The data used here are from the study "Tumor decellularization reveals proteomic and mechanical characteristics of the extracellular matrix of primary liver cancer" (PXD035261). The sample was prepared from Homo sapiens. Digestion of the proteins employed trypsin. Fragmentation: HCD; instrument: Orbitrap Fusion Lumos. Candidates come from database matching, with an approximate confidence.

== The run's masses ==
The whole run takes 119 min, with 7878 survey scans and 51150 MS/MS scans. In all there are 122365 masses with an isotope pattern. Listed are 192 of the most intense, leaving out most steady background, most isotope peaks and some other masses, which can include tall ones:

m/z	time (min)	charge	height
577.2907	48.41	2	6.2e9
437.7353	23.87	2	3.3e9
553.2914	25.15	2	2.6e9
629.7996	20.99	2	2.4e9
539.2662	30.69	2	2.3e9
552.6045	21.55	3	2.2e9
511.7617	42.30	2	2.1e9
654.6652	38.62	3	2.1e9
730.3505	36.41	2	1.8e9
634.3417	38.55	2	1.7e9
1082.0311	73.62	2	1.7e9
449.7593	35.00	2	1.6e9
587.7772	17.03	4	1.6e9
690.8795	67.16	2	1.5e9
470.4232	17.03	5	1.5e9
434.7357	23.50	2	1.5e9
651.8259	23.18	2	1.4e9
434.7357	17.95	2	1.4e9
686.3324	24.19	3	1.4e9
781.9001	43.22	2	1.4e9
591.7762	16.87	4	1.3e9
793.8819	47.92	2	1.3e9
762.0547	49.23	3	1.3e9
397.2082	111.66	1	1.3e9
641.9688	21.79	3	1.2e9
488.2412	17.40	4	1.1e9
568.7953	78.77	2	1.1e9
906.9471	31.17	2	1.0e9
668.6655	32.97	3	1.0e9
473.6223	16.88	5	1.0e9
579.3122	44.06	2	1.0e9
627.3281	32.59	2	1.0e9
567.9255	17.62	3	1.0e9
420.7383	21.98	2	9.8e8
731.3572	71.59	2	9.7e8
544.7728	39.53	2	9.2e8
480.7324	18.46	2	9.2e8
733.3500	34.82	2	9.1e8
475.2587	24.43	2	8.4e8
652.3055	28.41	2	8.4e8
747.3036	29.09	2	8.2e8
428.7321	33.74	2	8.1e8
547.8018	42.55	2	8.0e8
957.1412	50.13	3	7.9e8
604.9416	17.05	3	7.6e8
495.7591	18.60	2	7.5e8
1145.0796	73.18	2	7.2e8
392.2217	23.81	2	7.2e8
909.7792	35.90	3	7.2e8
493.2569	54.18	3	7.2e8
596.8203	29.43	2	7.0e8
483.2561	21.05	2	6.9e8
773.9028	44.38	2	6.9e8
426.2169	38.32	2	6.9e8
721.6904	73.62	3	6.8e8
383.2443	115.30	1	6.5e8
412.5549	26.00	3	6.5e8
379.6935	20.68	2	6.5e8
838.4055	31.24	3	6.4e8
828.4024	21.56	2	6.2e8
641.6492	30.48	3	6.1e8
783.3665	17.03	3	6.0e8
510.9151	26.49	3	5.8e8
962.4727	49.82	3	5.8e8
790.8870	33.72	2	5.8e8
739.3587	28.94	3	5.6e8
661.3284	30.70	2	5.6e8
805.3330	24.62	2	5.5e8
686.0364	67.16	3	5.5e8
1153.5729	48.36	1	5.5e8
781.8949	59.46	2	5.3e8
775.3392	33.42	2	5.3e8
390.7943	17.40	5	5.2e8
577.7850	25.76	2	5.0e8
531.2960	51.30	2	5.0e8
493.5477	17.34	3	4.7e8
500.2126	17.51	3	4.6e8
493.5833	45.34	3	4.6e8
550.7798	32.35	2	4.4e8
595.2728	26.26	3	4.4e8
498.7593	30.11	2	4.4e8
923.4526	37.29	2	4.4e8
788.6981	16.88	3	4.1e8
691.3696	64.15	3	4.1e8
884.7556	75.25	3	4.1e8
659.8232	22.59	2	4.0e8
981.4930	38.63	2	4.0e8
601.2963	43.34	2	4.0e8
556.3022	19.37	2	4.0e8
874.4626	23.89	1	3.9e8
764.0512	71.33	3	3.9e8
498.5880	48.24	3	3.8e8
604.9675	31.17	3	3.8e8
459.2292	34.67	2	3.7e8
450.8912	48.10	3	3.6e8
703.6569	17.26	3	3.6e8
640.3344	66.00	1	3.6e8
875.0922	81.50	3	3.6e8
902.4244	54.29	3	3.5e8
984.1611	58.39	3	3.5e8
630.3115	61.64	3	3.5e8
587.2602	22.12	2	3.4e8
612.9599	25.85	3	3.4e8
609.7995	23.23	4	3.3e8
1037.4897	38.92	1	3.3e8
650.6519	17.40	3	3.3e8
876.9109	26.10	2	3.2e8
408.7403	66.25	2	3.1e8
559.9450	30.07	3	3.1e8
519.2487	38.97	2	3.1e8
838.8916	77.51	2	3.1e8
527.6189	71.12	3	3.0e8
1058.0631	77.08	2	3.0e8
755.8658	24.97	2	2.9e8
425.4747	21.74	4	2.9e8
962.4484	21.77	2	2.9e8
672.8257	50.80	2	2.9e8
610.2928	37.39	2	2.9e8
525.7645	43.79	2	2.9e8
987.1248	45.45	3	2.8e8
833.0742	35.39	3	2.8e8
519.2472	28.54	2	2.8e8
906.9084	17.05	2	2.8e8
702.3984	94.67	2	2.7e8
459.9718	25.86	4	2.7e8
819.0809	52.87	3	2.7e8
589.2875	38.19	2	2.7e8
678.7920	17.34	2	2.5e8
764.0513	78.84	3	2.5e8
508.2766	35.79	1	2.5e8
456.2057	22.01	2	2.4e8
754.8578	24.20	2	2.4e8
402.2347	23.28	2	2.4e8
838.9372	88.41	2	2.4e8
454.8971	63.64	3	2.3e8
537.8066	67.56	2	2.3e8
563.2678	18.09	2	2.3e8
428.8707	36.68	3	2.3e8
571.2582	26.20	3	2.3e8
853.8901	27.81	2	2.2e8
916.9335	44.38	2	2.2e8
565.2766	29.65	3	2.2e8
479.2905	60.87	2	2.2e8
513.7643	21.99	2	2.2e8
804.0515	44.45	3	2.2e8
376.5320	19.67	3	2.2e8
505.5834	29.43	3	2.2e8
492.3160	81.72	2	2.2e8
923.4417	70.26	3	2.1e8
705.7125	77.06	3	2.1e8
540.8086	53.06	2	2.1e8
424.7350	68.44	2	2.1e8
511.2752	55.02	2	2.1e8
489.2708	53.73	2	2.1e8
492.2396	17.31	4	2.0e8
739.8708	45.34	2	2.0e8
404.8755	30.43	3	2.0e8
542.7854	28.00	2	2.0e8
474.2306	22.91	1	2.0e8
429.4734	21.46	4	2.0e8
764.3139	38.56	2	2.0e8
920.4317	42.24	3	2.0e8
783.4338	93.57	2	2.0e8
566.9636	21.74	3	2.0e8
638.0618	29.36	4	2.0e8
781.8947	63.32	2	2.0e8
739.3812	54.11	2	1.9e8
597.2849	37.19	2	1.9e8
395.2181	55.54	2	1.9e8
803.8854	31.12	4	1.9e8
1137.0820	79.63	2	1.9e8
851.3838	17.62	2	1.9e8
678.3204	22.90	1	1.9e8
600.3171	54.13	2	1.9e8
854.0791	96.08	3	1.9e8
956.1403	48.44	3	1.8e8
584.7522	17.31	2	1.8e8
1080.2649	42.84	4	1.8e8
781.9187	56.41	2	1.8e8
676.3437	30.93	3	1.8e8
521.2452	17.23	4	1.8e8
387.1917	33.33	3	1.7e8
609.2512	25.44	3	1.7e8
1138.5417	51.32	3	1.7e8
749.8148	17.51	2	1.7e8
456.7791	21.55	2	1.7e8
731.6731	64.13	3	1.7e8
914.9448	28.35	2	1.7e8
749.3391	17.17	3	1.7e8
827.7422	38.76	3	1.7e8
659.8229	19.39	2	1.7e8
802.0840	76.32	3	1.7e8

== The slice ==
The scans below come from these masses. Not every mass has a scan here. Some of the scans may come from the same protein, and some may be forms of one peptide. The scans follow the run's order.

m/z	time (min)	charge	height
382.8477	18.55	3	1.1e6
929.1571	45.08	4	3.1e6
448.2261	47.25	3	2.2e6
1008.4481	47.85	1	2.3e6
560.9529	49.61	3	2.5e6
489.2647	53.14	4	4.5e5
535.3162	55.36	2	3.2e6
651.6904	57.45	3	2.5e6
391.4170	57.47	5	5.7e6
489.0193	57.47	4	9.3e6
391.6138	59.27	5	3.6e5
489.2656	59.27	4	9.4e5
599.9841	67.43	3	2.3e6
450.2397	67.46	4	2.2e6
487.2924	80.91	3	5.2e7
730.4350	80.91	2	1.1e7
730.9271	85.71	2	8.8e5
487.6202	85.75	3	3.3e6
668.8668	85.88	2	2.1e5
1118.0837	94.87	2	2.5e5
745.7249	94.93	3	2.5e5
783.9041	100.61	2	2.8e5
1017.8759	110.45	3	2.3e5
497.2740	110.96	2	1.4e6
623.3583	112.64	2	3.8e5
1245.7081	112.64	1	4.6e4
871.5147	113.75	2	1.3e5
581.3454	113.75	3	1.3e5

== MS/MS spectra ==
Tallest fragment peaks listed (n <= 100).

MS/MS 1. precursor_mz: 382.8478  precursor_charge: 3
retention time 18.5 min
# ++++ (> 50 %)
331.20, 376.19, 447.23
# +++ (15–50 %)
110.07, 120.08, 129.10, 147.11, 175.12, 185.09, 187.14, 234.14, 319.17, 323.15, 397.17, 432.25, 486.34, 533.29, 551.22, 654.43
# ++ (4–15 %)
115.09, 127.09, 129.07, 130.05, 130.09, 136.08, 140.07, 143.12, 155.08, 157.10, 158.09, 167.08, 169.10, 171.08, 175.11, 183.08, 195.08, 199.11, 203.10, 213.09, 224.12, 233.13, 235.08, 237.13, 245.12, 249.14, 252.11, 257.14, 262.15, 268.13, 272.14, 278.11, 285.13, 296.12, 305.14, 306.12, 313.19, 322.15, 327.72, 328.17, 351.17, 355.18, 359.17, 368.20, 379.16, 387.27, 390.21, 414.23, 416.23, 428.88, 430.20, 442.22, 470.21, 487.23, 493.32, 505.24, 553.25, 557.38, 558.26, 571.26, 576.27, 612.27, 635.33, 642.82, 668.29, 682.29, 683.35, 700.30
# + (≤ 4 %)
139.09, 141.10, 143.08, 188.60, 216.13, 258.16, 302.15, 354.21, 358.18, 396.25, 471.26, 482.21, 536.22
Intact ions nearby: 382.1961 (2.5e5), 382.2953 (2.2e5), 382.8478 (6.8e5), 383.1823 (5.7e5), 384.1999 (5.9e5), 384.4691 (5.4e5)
Peak labels:
y1: 175.12
y2: 262.15
y3: 319.17
y4: 376.19
y4 2+: 188.60
y5: 447.23
y5 2+: 224.12
y6: 576.27
b3: 323.15
b4: 470.21
b5: 571.26
b6: 700.30
y2-NH3: 245.12
y3-NH3: 302.15
y4-H2O: 358.18
y4-NH3: 359.17
y5-NH3: 430.20
y6-H2O: 558.26
b3-H2O: 305.14
b3-NH3: 306.12
b5-H2O: 553.25
b6-H2O: 682.29
a2: 158.09
a4: 442.22
H immonium: 110.07
F immonium: 120.08
Best hit: ANHFTEAGGSR
Probability correct: 99%
Alternatives: none in contention

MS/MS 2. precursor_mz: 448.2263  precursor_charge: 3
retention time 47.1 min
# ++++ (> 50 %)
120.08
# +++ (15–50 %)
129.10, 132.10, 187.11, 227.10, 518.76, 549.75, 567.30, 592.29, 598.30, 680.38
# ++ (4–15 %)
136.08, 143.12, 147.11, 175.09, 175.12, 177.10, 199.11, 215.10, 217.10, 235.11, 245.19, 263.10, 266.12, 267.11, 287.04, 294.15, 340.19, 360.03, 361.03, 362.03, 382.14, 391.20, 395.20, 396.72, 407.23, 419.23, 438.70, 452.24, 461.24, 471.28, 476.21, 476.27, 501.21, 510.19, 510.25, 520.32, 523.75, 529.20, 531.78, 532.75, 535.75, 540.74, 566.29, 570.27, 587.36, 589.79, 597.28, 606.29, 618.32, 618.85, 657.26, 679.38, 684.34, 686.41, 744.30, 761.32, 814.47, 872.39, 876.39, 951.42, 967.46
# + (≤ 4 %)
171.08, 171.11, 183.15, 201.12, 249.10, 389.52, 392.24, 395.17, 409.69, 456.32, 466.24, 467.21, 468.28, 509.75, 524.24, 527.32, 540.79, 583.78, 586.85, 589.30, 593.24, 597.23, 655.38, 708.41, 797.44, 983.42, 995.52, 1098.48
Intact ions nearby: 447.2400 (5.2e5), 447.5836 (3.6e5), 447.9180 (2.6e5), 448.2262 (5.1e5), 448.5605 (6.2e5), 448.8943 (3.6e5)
Peak labels:
y1: 132.10
y2: 245.19
y4: 471.28
y6: 686.41
y7: 814.47
y8 2+: 476.27
y9 2+: 540.79
y10 2+: 598.30
b2: 263.10
b4: 529.20
b5: 657.26
b6: 744.30
b7: 872.39
b9: 1098.48
b9 2+: 549.75
b10 2+: 606.29
y7-NH3: 797.44
y9-H2O 2+: 531.78
y10-H2O 2+: 589.30
y10-NH3 2+: 589.79
b9-H2O 2+: 540.74
b10-H2O 2+: 597.28
a2: 235.11
a4: 501.21
internal-PEI: 340.19
internal-DEH: 382.14
internal-EHQ: 395.17
internal-KPEI: 468.28
internal-DEHQ: 510.19
F immonium: 120.08
Best hit: FDEHQSKPEIL
Probability correct: 99%
Alternatives: none in contention

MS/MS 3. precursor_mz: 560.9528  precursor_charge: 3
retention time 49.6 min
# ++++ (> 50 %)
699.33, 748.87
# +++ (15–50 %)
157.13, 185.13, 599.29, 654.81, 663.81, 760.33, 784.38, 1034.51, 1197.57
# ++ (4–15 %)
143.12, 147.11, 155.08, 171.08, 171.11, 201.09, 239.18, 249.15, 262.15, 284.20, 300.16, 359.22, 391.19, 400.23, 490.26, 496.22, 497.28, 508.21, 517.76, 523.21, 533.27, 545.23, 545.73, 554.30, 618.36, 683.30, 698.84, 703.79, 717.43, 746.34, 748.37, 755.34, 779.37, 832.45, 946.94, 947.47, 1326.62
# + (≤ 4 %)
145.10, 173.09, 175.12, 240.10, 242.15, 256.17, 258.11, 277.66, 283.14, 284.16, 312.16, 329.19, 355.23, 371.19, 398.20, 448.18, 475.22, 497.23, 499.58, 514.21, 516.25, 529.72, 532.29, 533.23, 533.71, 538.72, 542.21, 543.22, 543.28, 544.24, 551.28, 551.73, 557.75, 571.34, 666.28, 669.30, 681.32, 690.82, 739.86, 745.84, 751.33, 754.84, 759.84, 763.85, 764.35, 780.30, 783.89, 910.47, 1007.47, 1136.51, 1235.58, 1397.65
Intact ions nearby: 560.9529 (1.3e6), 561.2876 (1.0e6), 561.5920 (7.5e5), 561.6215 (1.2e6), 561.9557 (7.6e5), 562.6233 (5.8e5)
Peak labels:
y1: 175.12
y2: 262.15
y3: 391.19
y4: 490.26
y5: 618.36
y6: 717.43
y6 2+: 359.22
y7: 832.45
y9: 1034.51
y9 2+: 517.76
y10: 1197.57
y10 2+: 599.29
y11: 1326.62
y11 2+: 663.81
y12: 1397.65
y12 2+: 699.33
y13 2+: 748.87
y13 3+: 499.58
y14 2+: 784.38
b2: 185.13
b3: 284.20
b4: 355.23
y11-H2O 2+: 654.81
y12-NH3 2+: 690.82
y13-H2O 2+: 739.86
a2: 157.13
internal-AV-CO: 143.12
internal-AV: 171.11
internal-AQ(+0.98)-CO: 173.09
internal-AQ(+0.98): 201.09
internal-AVA: 242.15
internal-VAQ(+0.98): 300.16
internal-AVAQ(+0.98): 371.19
Best hit: IAVAQ(+0.98)YSDDVKVESR
Probability correct: 99%
Alternatives: none in contention

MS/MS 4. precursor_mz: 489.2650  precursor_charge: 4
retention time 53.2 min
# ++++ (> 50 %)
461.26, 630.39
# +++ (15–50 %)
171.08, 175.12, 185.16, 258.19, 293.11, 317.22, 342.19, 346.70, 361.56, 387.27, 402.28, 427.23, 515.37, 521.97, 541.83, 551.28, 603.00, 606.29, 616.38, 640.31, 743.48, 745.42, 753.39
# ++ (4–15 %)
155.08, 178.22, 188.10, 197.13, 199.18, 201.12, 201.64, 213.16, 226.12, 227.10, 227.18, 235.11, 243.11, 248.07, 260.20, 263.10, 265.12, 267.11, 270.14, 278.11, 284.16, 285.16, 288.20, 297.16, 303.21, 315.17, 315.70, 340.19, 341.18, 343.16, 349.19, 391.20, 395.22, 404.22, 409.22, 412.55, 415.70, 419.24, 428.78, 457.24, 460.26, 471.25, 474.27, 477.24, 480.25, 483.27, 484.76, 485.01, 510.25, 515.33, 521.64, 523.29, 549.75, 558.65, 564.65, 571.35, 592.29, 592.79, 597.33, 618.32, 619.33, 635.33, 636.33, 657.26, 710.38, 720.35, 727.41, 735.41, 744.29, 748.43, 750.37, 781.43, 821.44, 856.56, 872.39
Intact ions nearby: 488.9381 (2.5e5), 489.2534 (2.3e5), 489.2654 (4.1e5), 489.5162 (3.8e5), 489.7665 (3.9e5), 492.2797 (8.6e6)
Compared with scan 2, the neutral mass is about 611.37 Da heavier. Recurring here: that scan's b2, b5, b6, b7, b9 2+ and b10 2+. Moved by the same mass: scan 2's y1 to 743.48 (y6 here), y2 to 856.56 (y7 here).
Peak labels:
y1: 175.12
y2: 303.21
y3: 402.28
y3 2+: 201.64
y4: 515.37
y4 2+: 258.19
y5: 630.39
y5 2+: 315.70
y6: 743.48
y7: 856.56
y7 2+: 428.78
y9 2+: 541.83
y9 3+: 361.56
y13 3+: 521.64
y14 3+: 564.65
y15 3+: 603.00
b2: 263.10
b5: 657.26
b6: 744.29
b7: 872.39
b9 2+: 549.75
b10 2+: 606.29
b12 2+: 720.35
b14 3+: 551.28
a2: 235.11
parent-H2O 4+: 484.76
parent-NH3 4+: 485.01
internal-PEI: 340.19
y13 3+ isotope: 521.97
Best hit: FDEHQSKPEILN(+0.98)LVKR
Probability correct: 99%
Alternatives: none in contention

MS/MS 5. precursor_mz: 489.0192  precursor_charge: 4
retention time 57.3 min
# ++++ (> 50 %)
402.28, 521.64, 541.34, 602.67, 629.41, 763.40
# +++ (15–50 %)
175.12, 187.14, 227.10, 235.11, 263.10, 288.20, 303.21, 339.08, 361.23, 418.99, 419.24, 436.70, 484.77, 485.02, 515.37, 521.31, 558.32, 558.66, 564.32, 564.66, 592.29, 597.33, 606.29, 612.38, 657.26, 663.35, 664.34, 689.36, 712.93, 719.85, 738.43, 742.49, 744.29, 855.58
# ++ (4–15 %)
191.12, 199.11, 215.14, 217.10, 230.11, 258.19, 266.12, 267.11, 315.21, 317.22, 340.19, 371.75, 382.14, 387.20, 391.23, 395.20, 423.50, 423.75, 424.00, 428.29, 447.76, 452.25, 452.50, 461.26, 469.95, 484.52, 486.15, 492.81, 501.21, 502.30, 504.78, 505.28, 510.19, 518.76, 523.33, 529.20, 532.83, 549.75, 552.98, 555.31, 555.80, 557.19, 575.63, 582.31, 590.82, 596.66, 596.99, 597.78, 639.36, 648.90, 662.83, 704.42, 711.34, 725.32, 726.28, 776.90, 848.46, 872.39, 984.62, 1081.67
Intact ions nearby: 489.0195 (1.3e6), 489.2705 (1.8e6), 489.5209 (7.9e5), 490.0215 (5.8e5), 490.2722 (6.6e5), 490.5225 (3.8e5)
Relative to scan 4, this peptide measures about 0.98 Da lighter. The peaks in common include that scan's b7, b9 2+, b10 2+, y1, y2, y3, y4 and y4 2+. Moved by the same mass, divided by the ion's charge: that scan's b12 2+ to 719.85, y5 to 629.41, y5 2+ to 315.21, y6 to 742.49, y7 to 855.58.
Peak labels:
y1: 175.12
y2: 303.21
y3: 402.28
y4: 515.37
y4 2+: 258.19
y5: 629.41
y5 2+: 315.21
y6: 742.49
y6 2+: 371.75
y7: 855.58
y7 2+: 428.29
y8: 984.62
y8 2+: 492.81
y9: 1081.67
y9 2+: 541.34
y9 3+: 361.23
y11 2+: 648.90
y12 2+: 712.93
y13 3+: 521.31
y13 4+: 391.23
y14 3+: 564.32
y14 4+: 423.50
y15 3+: 602.67
y15 4+: 452.25
b2: 263.10
b4: 529.20
b5: 657.26
b6: 744.29
b7: 872.39
b7 2+: 436.70
b9 2+: 549.75
b10 2+: 606.29
b11 2+: 662.83
b12 2+: 719.85
y5-NH3: 612.38
y9-NH3 2+: 532.83
y12-NH3 2+: 704.42
b6-H2O: 726.28
b12-NH3 2+: 711.34
a2: 235.11
a4: 501.21
parent-H2O 4+: 484.52
parent-NH3 4+: 484.77
internal-PE-CO: 199.11
internal-PE: 227.10
internal-HQ: 266.12
internal-EH: 267.11
internal-PEI: 340.19
internal-DEH: 382.14
internal-DEHQ: 510.19
y14 4+ isotope: 423.75
y14 4+ 2nd isotope: 424.00
y15 4+ isotope: 452.50
parent-NH3 4+ isotope: 485.02
y13 3+ isotope: 521.64
y14 3+ isotope: 564.66
Best hit: FDEHQSKPEILNLVKR
Probability correct: 99%
Alternatives: none in contention

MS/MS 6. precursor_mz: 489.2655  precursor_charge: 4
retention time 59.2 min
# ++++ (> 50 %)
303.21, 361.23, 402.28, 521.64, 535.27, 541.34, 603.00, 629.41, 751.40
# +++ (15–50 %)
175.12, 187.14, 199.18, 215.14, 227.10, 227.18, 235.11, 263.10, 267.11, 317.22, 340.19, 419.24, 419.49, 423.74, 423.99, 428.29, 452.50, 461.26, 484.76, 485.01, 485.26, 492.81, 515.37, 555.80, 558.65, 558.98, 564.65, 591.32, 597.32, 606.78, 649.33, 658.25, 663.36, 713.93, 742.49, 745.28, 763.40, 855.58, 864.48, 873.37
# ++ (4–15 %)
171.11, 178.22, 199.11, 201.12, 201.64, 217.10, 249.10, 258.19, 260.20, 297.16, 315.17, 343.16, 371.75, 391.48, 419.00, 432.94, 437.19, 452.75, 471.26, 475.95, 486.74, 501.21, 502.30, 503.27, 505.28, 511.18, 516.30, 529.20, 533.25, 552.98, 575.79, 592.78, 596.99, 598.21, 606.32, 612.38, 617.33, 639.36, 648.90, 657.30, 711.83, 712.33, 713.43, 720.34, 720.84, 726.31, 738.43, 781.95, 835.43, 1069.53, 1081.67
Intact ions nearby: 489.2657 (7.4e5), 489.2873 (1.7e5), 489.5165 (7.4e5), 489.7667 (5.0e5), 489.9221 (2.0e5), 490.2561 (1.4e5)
Same precursor as scan 4, but 6 min later. A modification may sit on another residue here, which would move the fragments between the two sites. Shared peaks include scan 4's y2, y3, y3 2+, y4, y4 2+, y13 3+, y14 3+ and y15 3+.
Peak labels:
y1: 175.12
y2: 303.21
y3: 402.28
y3 2+: 201.64
y4: 515.37
y4 2+: 258.19
y5: 629.41
y6: 742.49
y6 2+: 371.75
y7: 855.58
y7 2+: 428.29
y8 2+: 492.81
y9: 1081.67
y9 2+: 541.34
y9 3+: 361.23
y11 2+: 648.90
y11 3+: 432.94
y12 2+: 713.43
y12 3+: 475.95
y13 2+: 781.95
y13 3+: 521.64
y13 4+: 391.48
y14 3+: 564.65
y14 4+: 423.74
y15 3+: 603.00
y15 4+: 452.50
b2: 263.10
b4: 529.20
b5: 658.25
b6: 745.28
b7: 873.37
b7 2+: 437.19
b10 2+: 606.78
b12 2+: 720.34
y5-NH3: 612.38
b12-NH3 2+: 711.83
a2: 235.11
a4: 501.21
parent-H2O 4+: 484.76
parent-NH3 4+: 485.01
internal-PE-CO: 199.11
internal-IL-CO: 199.18
internal-PE: 227.10
internal-IL: 227.18
internal-EH-H2O: 249.10
internal-EH: 267.11
internal-PEI: 340.19
internal-DEHQ(+0.98): 511.18
y14 4+ isotope: 423.99
y15 4+ isotope: 452.75
parent-NH3 4+ isotope: 485.26
b12-NH3 2+ isotope: 712.33
y12 2+ isotope: 713.93
b12 2+ isotope: 720.84
Best hit: FDEHQ(+0.98)SKPEILNLVKR
Probability correct: 99%
Alternatives: none in contention

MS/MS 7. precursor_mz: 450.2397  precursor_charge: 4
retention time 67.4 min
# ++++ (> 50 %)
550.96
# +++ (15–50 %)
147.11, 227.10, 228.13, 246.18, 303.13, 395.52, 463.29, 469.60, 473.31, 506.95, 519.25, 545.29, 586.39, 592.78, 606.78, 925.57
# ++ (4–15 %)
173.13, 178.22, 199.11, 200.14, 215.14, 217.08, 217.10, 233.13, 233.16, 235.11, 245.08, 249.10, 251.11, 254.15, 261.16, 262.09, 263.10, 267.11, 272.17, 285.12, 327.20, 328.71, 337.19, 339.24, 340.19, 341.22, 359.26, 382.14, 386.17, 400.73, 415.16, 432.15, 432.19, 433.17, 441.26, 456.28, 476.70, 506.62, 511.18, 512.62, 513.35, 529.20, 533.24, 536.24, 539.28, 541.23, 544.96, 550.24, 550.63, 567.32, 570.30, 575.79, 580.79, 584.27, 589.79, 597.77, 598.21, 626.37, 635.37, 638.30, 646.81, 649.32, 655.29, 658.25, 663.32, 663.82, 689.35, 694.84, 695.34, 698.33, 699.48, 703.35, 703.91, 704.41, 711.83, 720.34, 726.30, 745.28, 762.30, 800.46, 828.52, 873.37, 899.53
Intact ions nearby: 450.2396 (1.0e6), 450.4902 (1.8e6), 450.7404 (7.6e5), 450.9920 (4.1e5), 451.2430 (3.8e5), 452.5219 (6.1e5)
Against scan 4, the neutral mass is about 156.10 Da lighter. Recurring here: scan 4's b2 and b12 2+. Shifted by that mass, divided by the ion's charge: that scan's y2 to 147.11 (y1 here), y3 to 246.18 (y2 here), y4 to 359.26 (y3 here), y13 3+ to 469.60 (y12 3+ here), y14 3+ to 512.62 (y13 3+ here).
Peak labels:
y1: 147.11
y2: 246.18
y3: 359.26
y4: 473.31
y5: 586.39
y6: 699.48
y7: 828.52
y8: 925.57
y8 2+: 463.29
y11 2+: 635.37
y12 2+: 703.91
y12 3+: 469.60
y13 3+: 512.62
y14 3+: 550.96
b2: 263.10
b4: 529.20
b5: 658.25
b6: 745.28
b7: 873.37
b9 2+: 550.24
b10 2+: 606.78
b11 2+: 663.32
b12 2+: 720.34
y4-NH3: 456.28
y11-H2O 2+: 626.37
b9-H2O 2+: 541.23
b10-H2O 2+: 597.77
b12-NH3 2+: 711.83
a2: 235.11
internal-PE-CO: 199.11
internal-LN-CO: 200.14
internal-Q(+0.98)S: 217.08
internal-PE: 227.10
internal-LN: 228.13
internal-DE: 245.08
internal-EH-H2O: 249.10
internal-EH: 267.11
internal-NLV: 327.20
internal-PEI: 340.19
internal-ILN: 341.22
internal-DEH: 382.14
internal-DEHQ(+0.98): 511.18
internal-PEILN: 567.32
b11 2+ isotope: 663.82
y12 2+ isotope: 704.41
Best hit: FDEHQ(+0.98)SKPEILNLVK
Probability correct: 98%
Alternatives: none in contention

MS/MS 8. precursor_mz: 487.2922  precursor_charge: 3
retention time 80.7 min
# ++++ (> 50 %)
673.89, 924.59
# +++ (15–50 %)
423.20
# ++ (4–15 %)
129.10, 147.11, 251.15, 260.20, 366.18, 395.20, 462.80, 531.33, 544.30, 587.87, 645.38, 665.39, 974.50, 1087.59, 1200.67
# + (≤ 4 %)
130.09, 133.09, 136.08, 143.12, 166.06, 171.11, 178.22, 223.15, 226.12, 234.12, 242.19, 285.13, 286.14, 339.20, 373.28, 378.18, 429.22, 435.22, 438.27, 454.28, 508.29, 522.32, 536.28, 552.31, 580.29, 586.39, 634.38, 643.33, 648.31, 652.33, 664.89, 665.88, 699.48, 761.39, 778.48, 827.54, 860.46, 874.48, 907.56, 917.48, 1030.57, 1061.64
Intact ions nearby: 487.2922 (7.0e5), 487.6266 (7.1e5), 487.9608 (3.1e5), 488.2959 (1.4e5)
Peak labels:
y1: 147.11
y2: 260.20
y3: 373.28
y5: 586.39
y6: 699.48
y7: 827.54
y8: 924.59
y8 2+: 462.80
y9: 1061.64
y9 2+: 531.33
y10 2+: 587.87
y11 2+: 645.38
y12 2+: 673.89
b2: 171.11
b3: 286.14
b5: 536.28
b7: 761.39
b8: 874.48
b10: 1087.59
b10 2+: 544.30
b11: 1200.67
y1-H2O: 129.10
y1-NH3: 130.09
y2-H2O: 242.19
y8-NH3: 907.56
y8-NH3 2+: 454.28
y12-H2O 2+: 664.89
a2: 143.12
a5: 508.29
internal-LH-CO: 223.15
internal-PQ: 226.12
internal-LH: 251.15
internal-PQI: 339.20
internal-DLH: 366.18
internal-GDLH: 423.20
internal-PQIV: 438.27
internal-PQIVN: 552.31
Best hit: IGDLHPQIVNLLK
Probability correct: 99%
Alternatives: none in contention

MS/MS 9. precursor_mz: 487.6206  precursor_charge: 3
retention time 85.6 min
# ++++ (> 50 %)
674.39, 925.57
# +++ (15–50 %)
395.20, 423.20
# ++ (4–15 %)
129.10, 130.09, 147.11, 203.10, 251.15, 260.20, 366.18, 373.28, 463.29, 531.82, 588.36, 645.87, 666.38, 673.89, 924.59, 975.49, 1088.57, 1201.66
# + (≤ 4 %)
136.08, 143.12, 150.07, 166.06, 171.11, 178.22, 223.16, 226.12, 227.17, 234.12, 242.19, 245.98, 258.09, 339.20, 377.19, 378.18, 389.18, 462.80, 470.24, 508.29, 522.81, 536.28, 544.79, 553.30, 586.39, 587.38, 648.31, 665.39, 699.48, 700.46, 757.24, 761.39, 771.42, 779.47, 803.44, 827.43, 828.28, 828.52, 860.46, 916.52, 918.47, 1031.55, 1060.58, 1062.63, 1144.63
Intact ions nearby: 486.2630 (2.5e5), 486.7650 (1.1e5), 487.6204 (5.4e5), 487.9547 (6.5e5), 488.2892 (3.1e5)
Against scan 8, the neutral mass is about 0.99 Da heavier. Recurring here: scan 8's b2, b5, b7, y1, y2 and y3. Shifted by that mass, divided by the ion's charge: scan 8's b10 to 1088.57, b10 2+ to 544.79, b11 to 1201.66, y5 to 587.38, y6 to 700.46.
Peak labels:
y1: 147.11
y2: 260.20
y3: 373.28
y5: 587.38
y6: 700.46
y7: 828.52
y8: 925.57
y8 2+: 463.29
y9: 1062.63
y9 2+: 531.82
y10 2+: 588.36
y11 2+: 645.87
y12 2+: 674.39
b2: 171.11
b5: 536.28
b7: 761.39
b10: 1088.57
b10 2+: 544.79
b11: 1201.66
y1-H2O: 129.10
y1-NH3: 130.09
y2-H2O: 242.19
y12-H2O 2+: 665.39
a2: 143.12
a5: 508.29
a10: 1060.58
internal-LH-CO: 223.16
internal-PQ: 226.12
internal-LL: 227.17
internal-LH: 251.15
internal-PQI: 339.20
internal-DLH: 366.18
internal-GDLH: 423.20
internal-PQIVN(+0.98): 553.30
internal-PQIVN(+0.98)L: 666.38
Best hit: IGDLHPQIVN(+0.98)LLK
Probability correct: 95%
Alternatives: none in contention

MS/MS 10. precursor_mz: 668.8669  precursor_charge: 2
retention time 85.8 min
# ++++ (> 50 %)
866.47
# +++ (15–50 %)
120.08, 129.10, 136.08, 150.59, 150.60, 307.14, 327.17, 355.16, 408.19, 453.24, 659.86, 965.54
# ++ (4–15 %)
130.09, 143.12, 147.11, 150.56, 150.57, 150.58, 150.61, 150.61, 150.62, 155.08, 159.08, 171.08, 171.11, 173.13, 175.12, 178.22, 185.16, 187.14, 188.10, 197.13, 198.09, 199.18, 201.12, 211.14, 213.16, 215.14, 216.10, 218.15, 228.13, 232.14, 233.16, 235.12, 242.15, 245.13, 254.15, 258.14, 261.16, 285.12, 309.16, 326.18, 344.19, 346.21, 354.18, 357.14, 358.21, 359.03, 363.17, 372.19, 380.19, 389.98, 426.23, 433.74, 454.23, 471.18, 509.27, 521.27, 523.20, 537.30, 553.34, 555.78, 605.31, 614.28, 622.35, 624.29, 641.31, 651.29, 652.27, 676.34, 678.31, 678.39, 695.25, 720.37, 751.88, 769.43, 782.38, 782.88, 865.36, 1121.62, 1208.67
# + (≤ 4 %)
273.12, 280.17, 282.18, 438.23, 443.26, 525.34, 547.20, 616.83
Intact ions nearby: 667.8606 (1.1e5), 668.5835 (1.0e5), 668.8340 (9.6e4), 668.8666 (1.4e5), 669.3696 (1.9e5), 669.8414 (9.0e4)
Peak labels: nothing assigned
Best hit: unassigned

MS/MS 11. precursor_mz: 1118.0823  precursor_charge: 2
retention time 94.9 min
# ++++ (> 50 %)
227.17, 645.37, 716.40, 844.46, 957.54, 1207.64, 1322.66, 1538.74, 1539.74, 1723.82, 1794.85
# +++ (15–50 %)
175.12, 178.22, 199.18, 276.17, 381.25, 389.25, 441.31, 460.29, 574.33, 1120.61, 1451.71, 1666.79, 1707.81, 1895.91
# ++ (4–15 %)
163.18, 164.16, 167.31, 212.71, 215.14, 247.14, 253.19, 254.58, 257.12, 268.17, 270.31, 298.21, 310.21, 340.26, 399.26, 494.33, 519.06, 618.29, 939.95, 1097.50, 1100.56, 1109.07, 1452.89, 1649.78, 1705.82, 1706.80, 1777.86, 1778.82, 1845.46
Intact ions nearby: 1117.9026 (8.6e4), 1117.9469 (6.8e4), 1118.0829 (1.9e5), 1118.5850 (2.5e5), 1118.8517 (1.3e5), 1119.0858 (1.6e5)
Peak labels:
y1: 175.12
y2: 276.17
y3: 389.25
y4: 460.29
y5: 574.33
y6: 645.37
y7: 716.40
y8: 844.46
y9: 957.54
y10: 1120.61
y11: 1207.64
y12: 1322.66
y13: 1451.71
y14: 1538.74
y15: 1666.79
y16: 1723.82
y17: 1794.85
y18: 1895.91
b2: 227.17
b3: 340.26
b4: 441.31
y15-NH3: 1649.78
y16-H2O: 1705.82
y16-NH3: 1706.80
y18-NH3 2+: 939.95
b5-H2O: 494.33
a2: 199.18
parent-H2O 2+: 1109.07
internal-LT: 215.14
internal-AGQ: 257.12
internal-LLTA: 399.26
y14 isotope: 1539.74
y16-NH3 isotope: 1707.81
Best hit: LLLTAGQSEDSYLQAANALTR
Probability correct: 99%
Alternatives: none in contention

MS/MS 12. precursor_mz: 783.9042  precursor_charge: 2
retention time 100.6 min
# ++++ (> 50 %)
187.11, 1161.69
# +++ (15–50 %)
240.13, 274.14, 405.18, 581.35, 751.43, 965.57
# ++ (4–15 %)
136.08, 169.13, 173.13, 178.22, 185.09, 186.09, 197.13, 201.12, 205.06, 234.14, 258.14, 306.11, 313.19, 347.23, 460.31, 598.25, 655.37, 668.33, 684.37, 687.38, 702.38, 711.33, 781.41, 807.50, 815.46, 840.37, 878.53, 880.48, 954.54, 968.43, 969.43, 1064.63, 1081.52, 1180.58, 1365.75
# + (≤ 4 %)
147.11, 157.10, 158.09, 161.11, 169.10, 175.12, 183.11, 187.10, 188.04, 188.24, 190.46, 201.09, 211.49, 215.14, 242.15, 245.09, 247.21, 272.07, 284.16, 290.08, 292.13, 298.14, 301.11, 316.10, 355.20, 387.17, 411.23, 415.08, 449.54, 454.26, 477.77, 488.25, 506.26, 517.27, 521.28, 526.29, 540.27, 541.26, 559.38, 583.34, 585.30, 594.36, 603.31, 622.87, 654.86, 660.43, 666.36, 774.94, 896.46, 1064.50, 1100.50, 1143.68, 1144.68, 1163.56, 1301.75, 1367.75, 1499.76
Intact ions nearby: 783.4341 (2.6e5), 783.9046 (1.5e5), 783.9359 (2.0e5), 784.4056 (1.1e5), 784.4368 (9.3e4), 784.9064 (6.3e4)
Peak labels:
y2: 187.11
y3: 274.14
b2: 186.09
b3: 301.11
b6: 598.25
b7: 711.33
b8: 840.37
b9: 968.43
b10: 1081.52
b11: 1180.58
y2-H2O: 169.10
b10-NH3: 1064.50
b11-NH3: 1163.56
a2: 158.09
internal-PAE: 298.14
internal-PAEL: 411.23
internal-PAELE: 540.27
internal-PAELEQ: 668.33
b9 isotope: 969.43
Best hit: NADPAELEQIVLSPA
Probability correct: 99%
Alternatives: none in contention

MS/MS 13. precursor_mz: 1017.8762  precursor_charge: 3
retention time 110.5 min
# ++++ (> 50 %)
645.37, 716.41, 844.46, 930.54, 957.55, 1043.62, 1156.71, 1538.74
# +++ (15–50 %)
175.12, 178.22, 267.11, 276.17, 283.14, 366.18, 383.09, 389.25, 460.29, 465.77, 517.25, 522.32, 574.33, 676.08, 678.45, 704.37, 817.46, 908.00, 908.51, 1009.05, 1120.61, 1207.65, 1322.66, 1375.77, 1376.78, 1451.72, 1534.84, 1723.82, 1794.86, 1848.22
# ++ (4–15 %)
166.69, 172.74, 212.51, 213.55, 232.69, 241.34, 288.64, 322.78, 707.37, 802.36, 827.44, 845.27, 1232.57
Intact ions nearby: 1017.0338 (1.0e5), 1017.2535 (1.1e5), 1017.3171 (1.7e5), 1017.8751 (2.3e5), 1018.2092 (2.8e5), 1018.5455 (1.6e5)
Against scan 11, this peptide measures about 816.46 Da heavier. Shared peaks include scan 11's y9, y10, y11, y12, y13, y14, y16 and y17. Shifted by that mass: scan 11's b2 to 1043.62 (b9 here), b3 to 1156.71 (b10 here).
Peak labels:
y1: 175.12
y2: 276.17
y3: 389.25
y4: 460.29
y5: 574.33
y6: 645.37
y7: 716.41
y8: 844.46
y9: 957.55
y10: 1120.61
y11: 1207.65
y12: 1322.66
y13: 1451.72
y14: 1538.74
y16: 1723.82
y17: 1794.86
b2: 267.11
b3: 366.18
b6: 704.37
b7: 817.46
b8: 930.54
b8 2+: 465.77
b9: 1043.62
b9 2+: 522.32
b10: 1156.71
y8-NH3: 827.44
internal-PQLLLL: 678.45
Best hit: EHVPQLLLLLTAGQSEDSYLQAANALTR
Probability correct: 98%
Alternatives: none in contention

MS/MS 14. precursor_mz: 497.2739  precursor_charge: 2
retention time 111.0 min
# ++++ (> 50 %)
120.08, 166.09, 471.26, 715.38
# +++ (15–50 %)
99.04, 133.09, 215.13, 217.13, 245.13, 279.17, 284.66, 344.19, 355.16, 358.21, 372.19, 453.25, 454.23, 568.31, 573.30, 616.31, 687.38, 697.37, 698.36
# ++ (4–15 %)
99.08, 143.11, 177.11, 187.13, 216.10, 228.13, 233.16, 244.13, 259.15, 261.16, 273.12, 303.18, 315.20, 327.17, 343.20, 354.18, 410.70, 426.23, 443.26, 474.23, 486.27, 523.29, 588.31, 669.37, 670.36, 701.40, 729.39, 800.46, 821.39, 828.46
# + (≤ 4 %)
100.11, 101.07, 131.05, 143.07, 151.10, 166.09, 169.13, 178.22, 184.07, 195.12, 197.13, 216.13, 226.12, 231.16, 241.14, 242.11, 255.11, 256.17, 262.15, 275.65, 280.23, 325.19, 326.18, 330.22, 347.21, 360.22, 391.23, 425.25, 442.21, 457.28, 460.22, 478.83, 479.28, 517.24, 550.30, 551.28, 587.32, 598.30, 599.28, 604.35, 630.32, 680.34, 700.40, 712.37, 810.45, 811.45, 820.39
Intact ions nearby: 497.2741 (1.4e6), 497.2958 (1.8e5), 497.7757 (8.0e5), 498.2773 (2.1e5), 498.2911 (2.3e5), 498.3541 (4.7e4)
Peak labels:
y1: 166.09
y2: 279.17
y3: 426.23
y4: 523.29
b2: 216.10
b3: 273.12
b4: 372.19
b5: 471.26
b6: 568.31
b7: 715.38
b8: 828.46
y2-H2O: 261.16
b3-H2O: 255.11
b4-H2O: 354.18
b4-NH3: 355.16
b5-H2O: 453.25
b5-NH3: 454.23
b6-H2O: 550.30
b6-NH3: 551.28
b7-H2O: 697.37
b8-H2O: 810.45
a1: 101.07
a4: 344.19
a5: 443.26
a7: 687.38
a8: 800.46
internal-VP-CO: 169.13
internal-VP: 197.13
internal-PF-CO: 217.13
internal-SGV-H2O: 226.12
internal-SGV: 244.13
internal-PF: 245.13
internal-GVV: 256.17
internal-SGVV: 343.20
internal-PFI: 358.21
internal-VPFI: 457.28
F immonium: 120.08
b8-H2O isotope: 811.45
Best hit: QSGVVPFIF
Probability correct: 99%
Alternatives: none in contention

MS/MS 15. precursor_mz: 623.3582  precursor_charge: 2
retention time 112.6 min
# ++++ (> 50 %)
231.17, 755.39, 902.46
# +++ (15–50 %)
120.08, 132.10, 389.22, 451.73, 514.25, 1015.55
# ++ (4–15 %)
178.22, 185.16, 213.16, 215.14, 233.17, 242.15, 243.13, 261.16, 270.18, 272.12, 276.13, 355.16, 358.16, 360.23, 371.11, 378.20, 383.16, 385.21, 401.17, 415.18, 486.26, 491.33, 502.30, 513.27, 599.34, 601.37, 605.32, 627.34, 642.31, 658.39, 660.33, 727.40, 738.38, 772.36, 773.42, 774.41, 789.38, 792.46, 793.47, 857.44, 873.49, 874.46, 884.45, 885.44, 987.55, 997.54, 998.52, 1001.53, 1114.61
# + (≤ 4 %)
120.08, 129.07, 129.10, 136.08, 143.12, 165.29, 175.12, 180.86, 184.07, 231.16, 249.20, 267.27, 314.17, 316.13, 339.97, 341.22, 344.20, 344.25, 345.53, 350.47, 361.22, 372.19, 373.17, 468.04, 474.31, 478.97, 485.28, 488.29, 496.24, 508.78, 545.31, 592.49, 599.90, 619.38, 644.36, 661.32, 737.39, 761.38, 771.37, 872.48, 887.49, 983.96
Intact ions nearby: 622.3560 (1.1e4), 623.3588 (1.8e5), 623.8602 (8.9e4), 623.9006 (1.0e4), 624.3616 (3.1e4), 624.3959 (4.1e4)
Peak labels:
y1: 132.10
y2: 231.17
y3: 344.25
y4: 491.33
y5: 619.38
b2: 243.13
b3: 358.16
b4: 415.18
b5: 514.25
b6: 627.34
b7: 755.39
b8: 902.46
b9: 1015.55
b10: 1114.61
y2-H2O: 213.16
b5-H2O: 496.24
b7-H2O: 737.39
b8-H2O: 884.45
b8-NH3: 885.44
b9-H2O: 997.54
b9-NH3: 998.52
a2: 215.14
a5: 486.26
a6: 599.34
a7: 727.40
a8: 874.46
a9: 987.55
internal-FL-CO: 233.17
internal-LQ: 242.15
internal-FL: 261.16
internal-GVL: 270.18
internal-DGV: 272.12
internal-QF: 276.13
internal-VLQ: 341.22
internal-FLV: 360.23
internal-DGVL: 385.21
internal-LQF: 389.22
internal-EDGV: 401.17
internal-VLQF: 488.29
internal-LQFL: 502.30
F immonium: 120.08
Best hit: IEDGVLQFLVL
Probability correct: 99%
Alternatives: none in contention

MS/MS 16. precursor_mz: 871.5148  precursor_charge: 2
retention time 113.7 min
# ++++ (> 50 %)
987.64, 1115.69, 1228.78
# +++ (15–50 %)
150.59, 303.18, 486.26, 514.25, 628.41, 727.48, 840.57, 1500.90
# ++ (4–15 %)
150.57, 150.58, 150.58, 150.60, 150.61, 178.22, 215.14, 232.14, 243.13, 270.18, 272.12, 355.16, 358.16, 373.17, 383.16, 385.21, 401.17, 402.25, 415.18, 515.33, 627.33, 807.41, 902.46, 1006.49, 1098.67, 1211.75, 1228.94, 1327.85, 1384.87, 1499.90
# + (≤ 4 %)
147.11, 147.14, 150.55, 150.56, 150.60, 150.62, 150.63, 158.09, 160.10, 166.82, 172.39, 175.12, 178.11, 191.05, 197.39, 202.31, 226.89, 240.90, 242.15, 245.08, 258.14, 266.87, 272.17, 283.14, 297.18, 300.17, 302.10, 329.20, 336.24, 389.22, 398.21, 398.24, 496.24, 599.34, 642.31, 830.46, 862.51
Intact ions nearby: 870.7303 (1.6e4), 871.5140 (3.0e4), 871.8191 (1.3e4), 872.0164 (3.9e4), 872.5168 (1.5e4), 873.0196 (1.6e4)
Compared with scan 15, this peptide measures about 496.31 Da heavier. The peaks in common include that scan's b2, b3, b4, b5, b6 and b8. Moved by the same mass: scan 15's y1 to 628.41 (y6 here), y2 to 727.48 (y7 here), y3 to 840.57 (y8 here), y4 to 987.64 (y9 here), y5 to 1115.69 (y10 here).
Peak labels:
y1: 175.12
y2: 232.14
y3: 303.18
y4: 402.25
y5: 515.33
y6: 628.41
y7: 727.48
y8: 840.57
y9: 987.64
y10: 1115.69
y11: 1228.78
y12: 1327.85
y13: 1384.87
y14: 1499.90
b2: 243.13
b3: 358.16
b4: 415.18
b5: 514.25
b6: 627.33
b8: 902.46
y1-NH3: 158.09
y10-NH3: 1098.67
y11-NH3: 1211.75
b5-H2O: 496.24
a2: 215.14
a5: 486.26
a6: 599.34
parent-H2O 2+: 862.51
internal-LQ: 242.15
internal-ED: 245.08
internal-GVL: 270.18
internal-DGV: 272.12
internal-EDG: 302.10
internal-DGVL: 385.21
internal-LQF: 389.22
internal-GVLQ: 398.24
internal-EDGV: 401.17
y14 isotope: 1500.90
Best hit: IEDGVLQFLVLLVAGR
Probability correct: 99%
Alternatives: none in contention

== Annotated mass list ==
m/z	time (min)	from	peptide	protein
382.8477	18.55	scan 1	ANHFTEAGGSR	COL6A3
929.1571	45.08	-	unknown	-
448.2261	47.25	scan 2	FDEHQSKPEIL	COL6A3
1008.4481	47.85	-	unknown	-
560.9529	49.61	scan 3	IAVAQ(+0.98)YSDDVKVESR	COL6A3
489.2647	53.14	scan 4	FDEHQSKPEILN(+0.98)LVKR	COL6A3
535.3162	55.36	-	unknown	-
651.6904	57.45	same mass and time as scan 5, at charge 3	FDEHQSKPEILNLVKR	COL6A3
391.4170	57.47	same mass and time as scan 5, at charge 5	FDEHQSKPEILNLVKR	COL6A3
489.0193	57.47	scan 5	FDEHQSKPEILNLVKR	COL6A3
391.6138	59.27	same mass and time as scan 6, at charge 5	FDEHQ(+0.98)SKPEILNLVKR	COL6A3
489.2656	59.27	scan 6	FDEHQ(+0.98)SKPEILNLVKR	COL6A3
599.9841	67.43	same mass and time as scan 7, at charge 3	FDEHQ(+0.98)SKPEILNLVK	COL6A3
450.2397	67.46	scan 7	FDEHQ(+0.98)SKPEILNLVK	COL6A3
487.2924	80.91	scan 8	IGDLHPQIVNLLK	COL6A3
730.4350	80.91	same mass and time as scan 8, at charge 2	IGDLHPQIVNLLK	COL6A3
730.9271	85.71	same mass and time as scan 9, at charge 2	IGDLHPQIVN(+0.98)LLK	COL6A3
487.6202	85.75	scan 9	IGDLHPQIVN(+0.98)LLK	COL6A3
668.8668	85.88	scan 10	unknown	-
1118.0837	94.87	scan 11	LLLTAGQSEDSYLQAANALTR	COL6A3
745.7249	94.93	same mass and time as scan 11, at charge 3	LLLTAGQSEDSYLQAANALTR	COL6A3
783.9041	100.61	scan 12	NADPAELEQIVLSPA	COL6A3
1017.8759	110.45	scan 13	EHVPQLLLLLTAGQSEDSYLQAANALTR	COL6A3
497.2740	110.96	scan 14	QSGVVPFIF	COL6A3
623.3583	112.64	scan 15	IEDGVLQFLVL	COL6A3
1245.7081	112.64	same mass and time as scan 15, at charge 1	IEDGVLQFLVL	COL6A3
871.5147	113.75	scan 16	IEDGVLQFLVLLVAGR	COL6A3
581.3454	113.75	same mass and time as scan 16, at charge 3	IEDGVLQFLVLLVAGR	COL6A3

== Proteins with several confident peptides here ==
- Scans 1, 2, 3, 4, 5, 6, 7, 8, 9, 11, 12, 13, 14, 15 and 16: 12 peptides of Collagen alpha-3(VI) chain (COL6A3, P12111). These scans cover residues 728-738, 741-768, 875-905, 936-951, 965-973, 977-991 and 1002-1014 of its 3177 residues.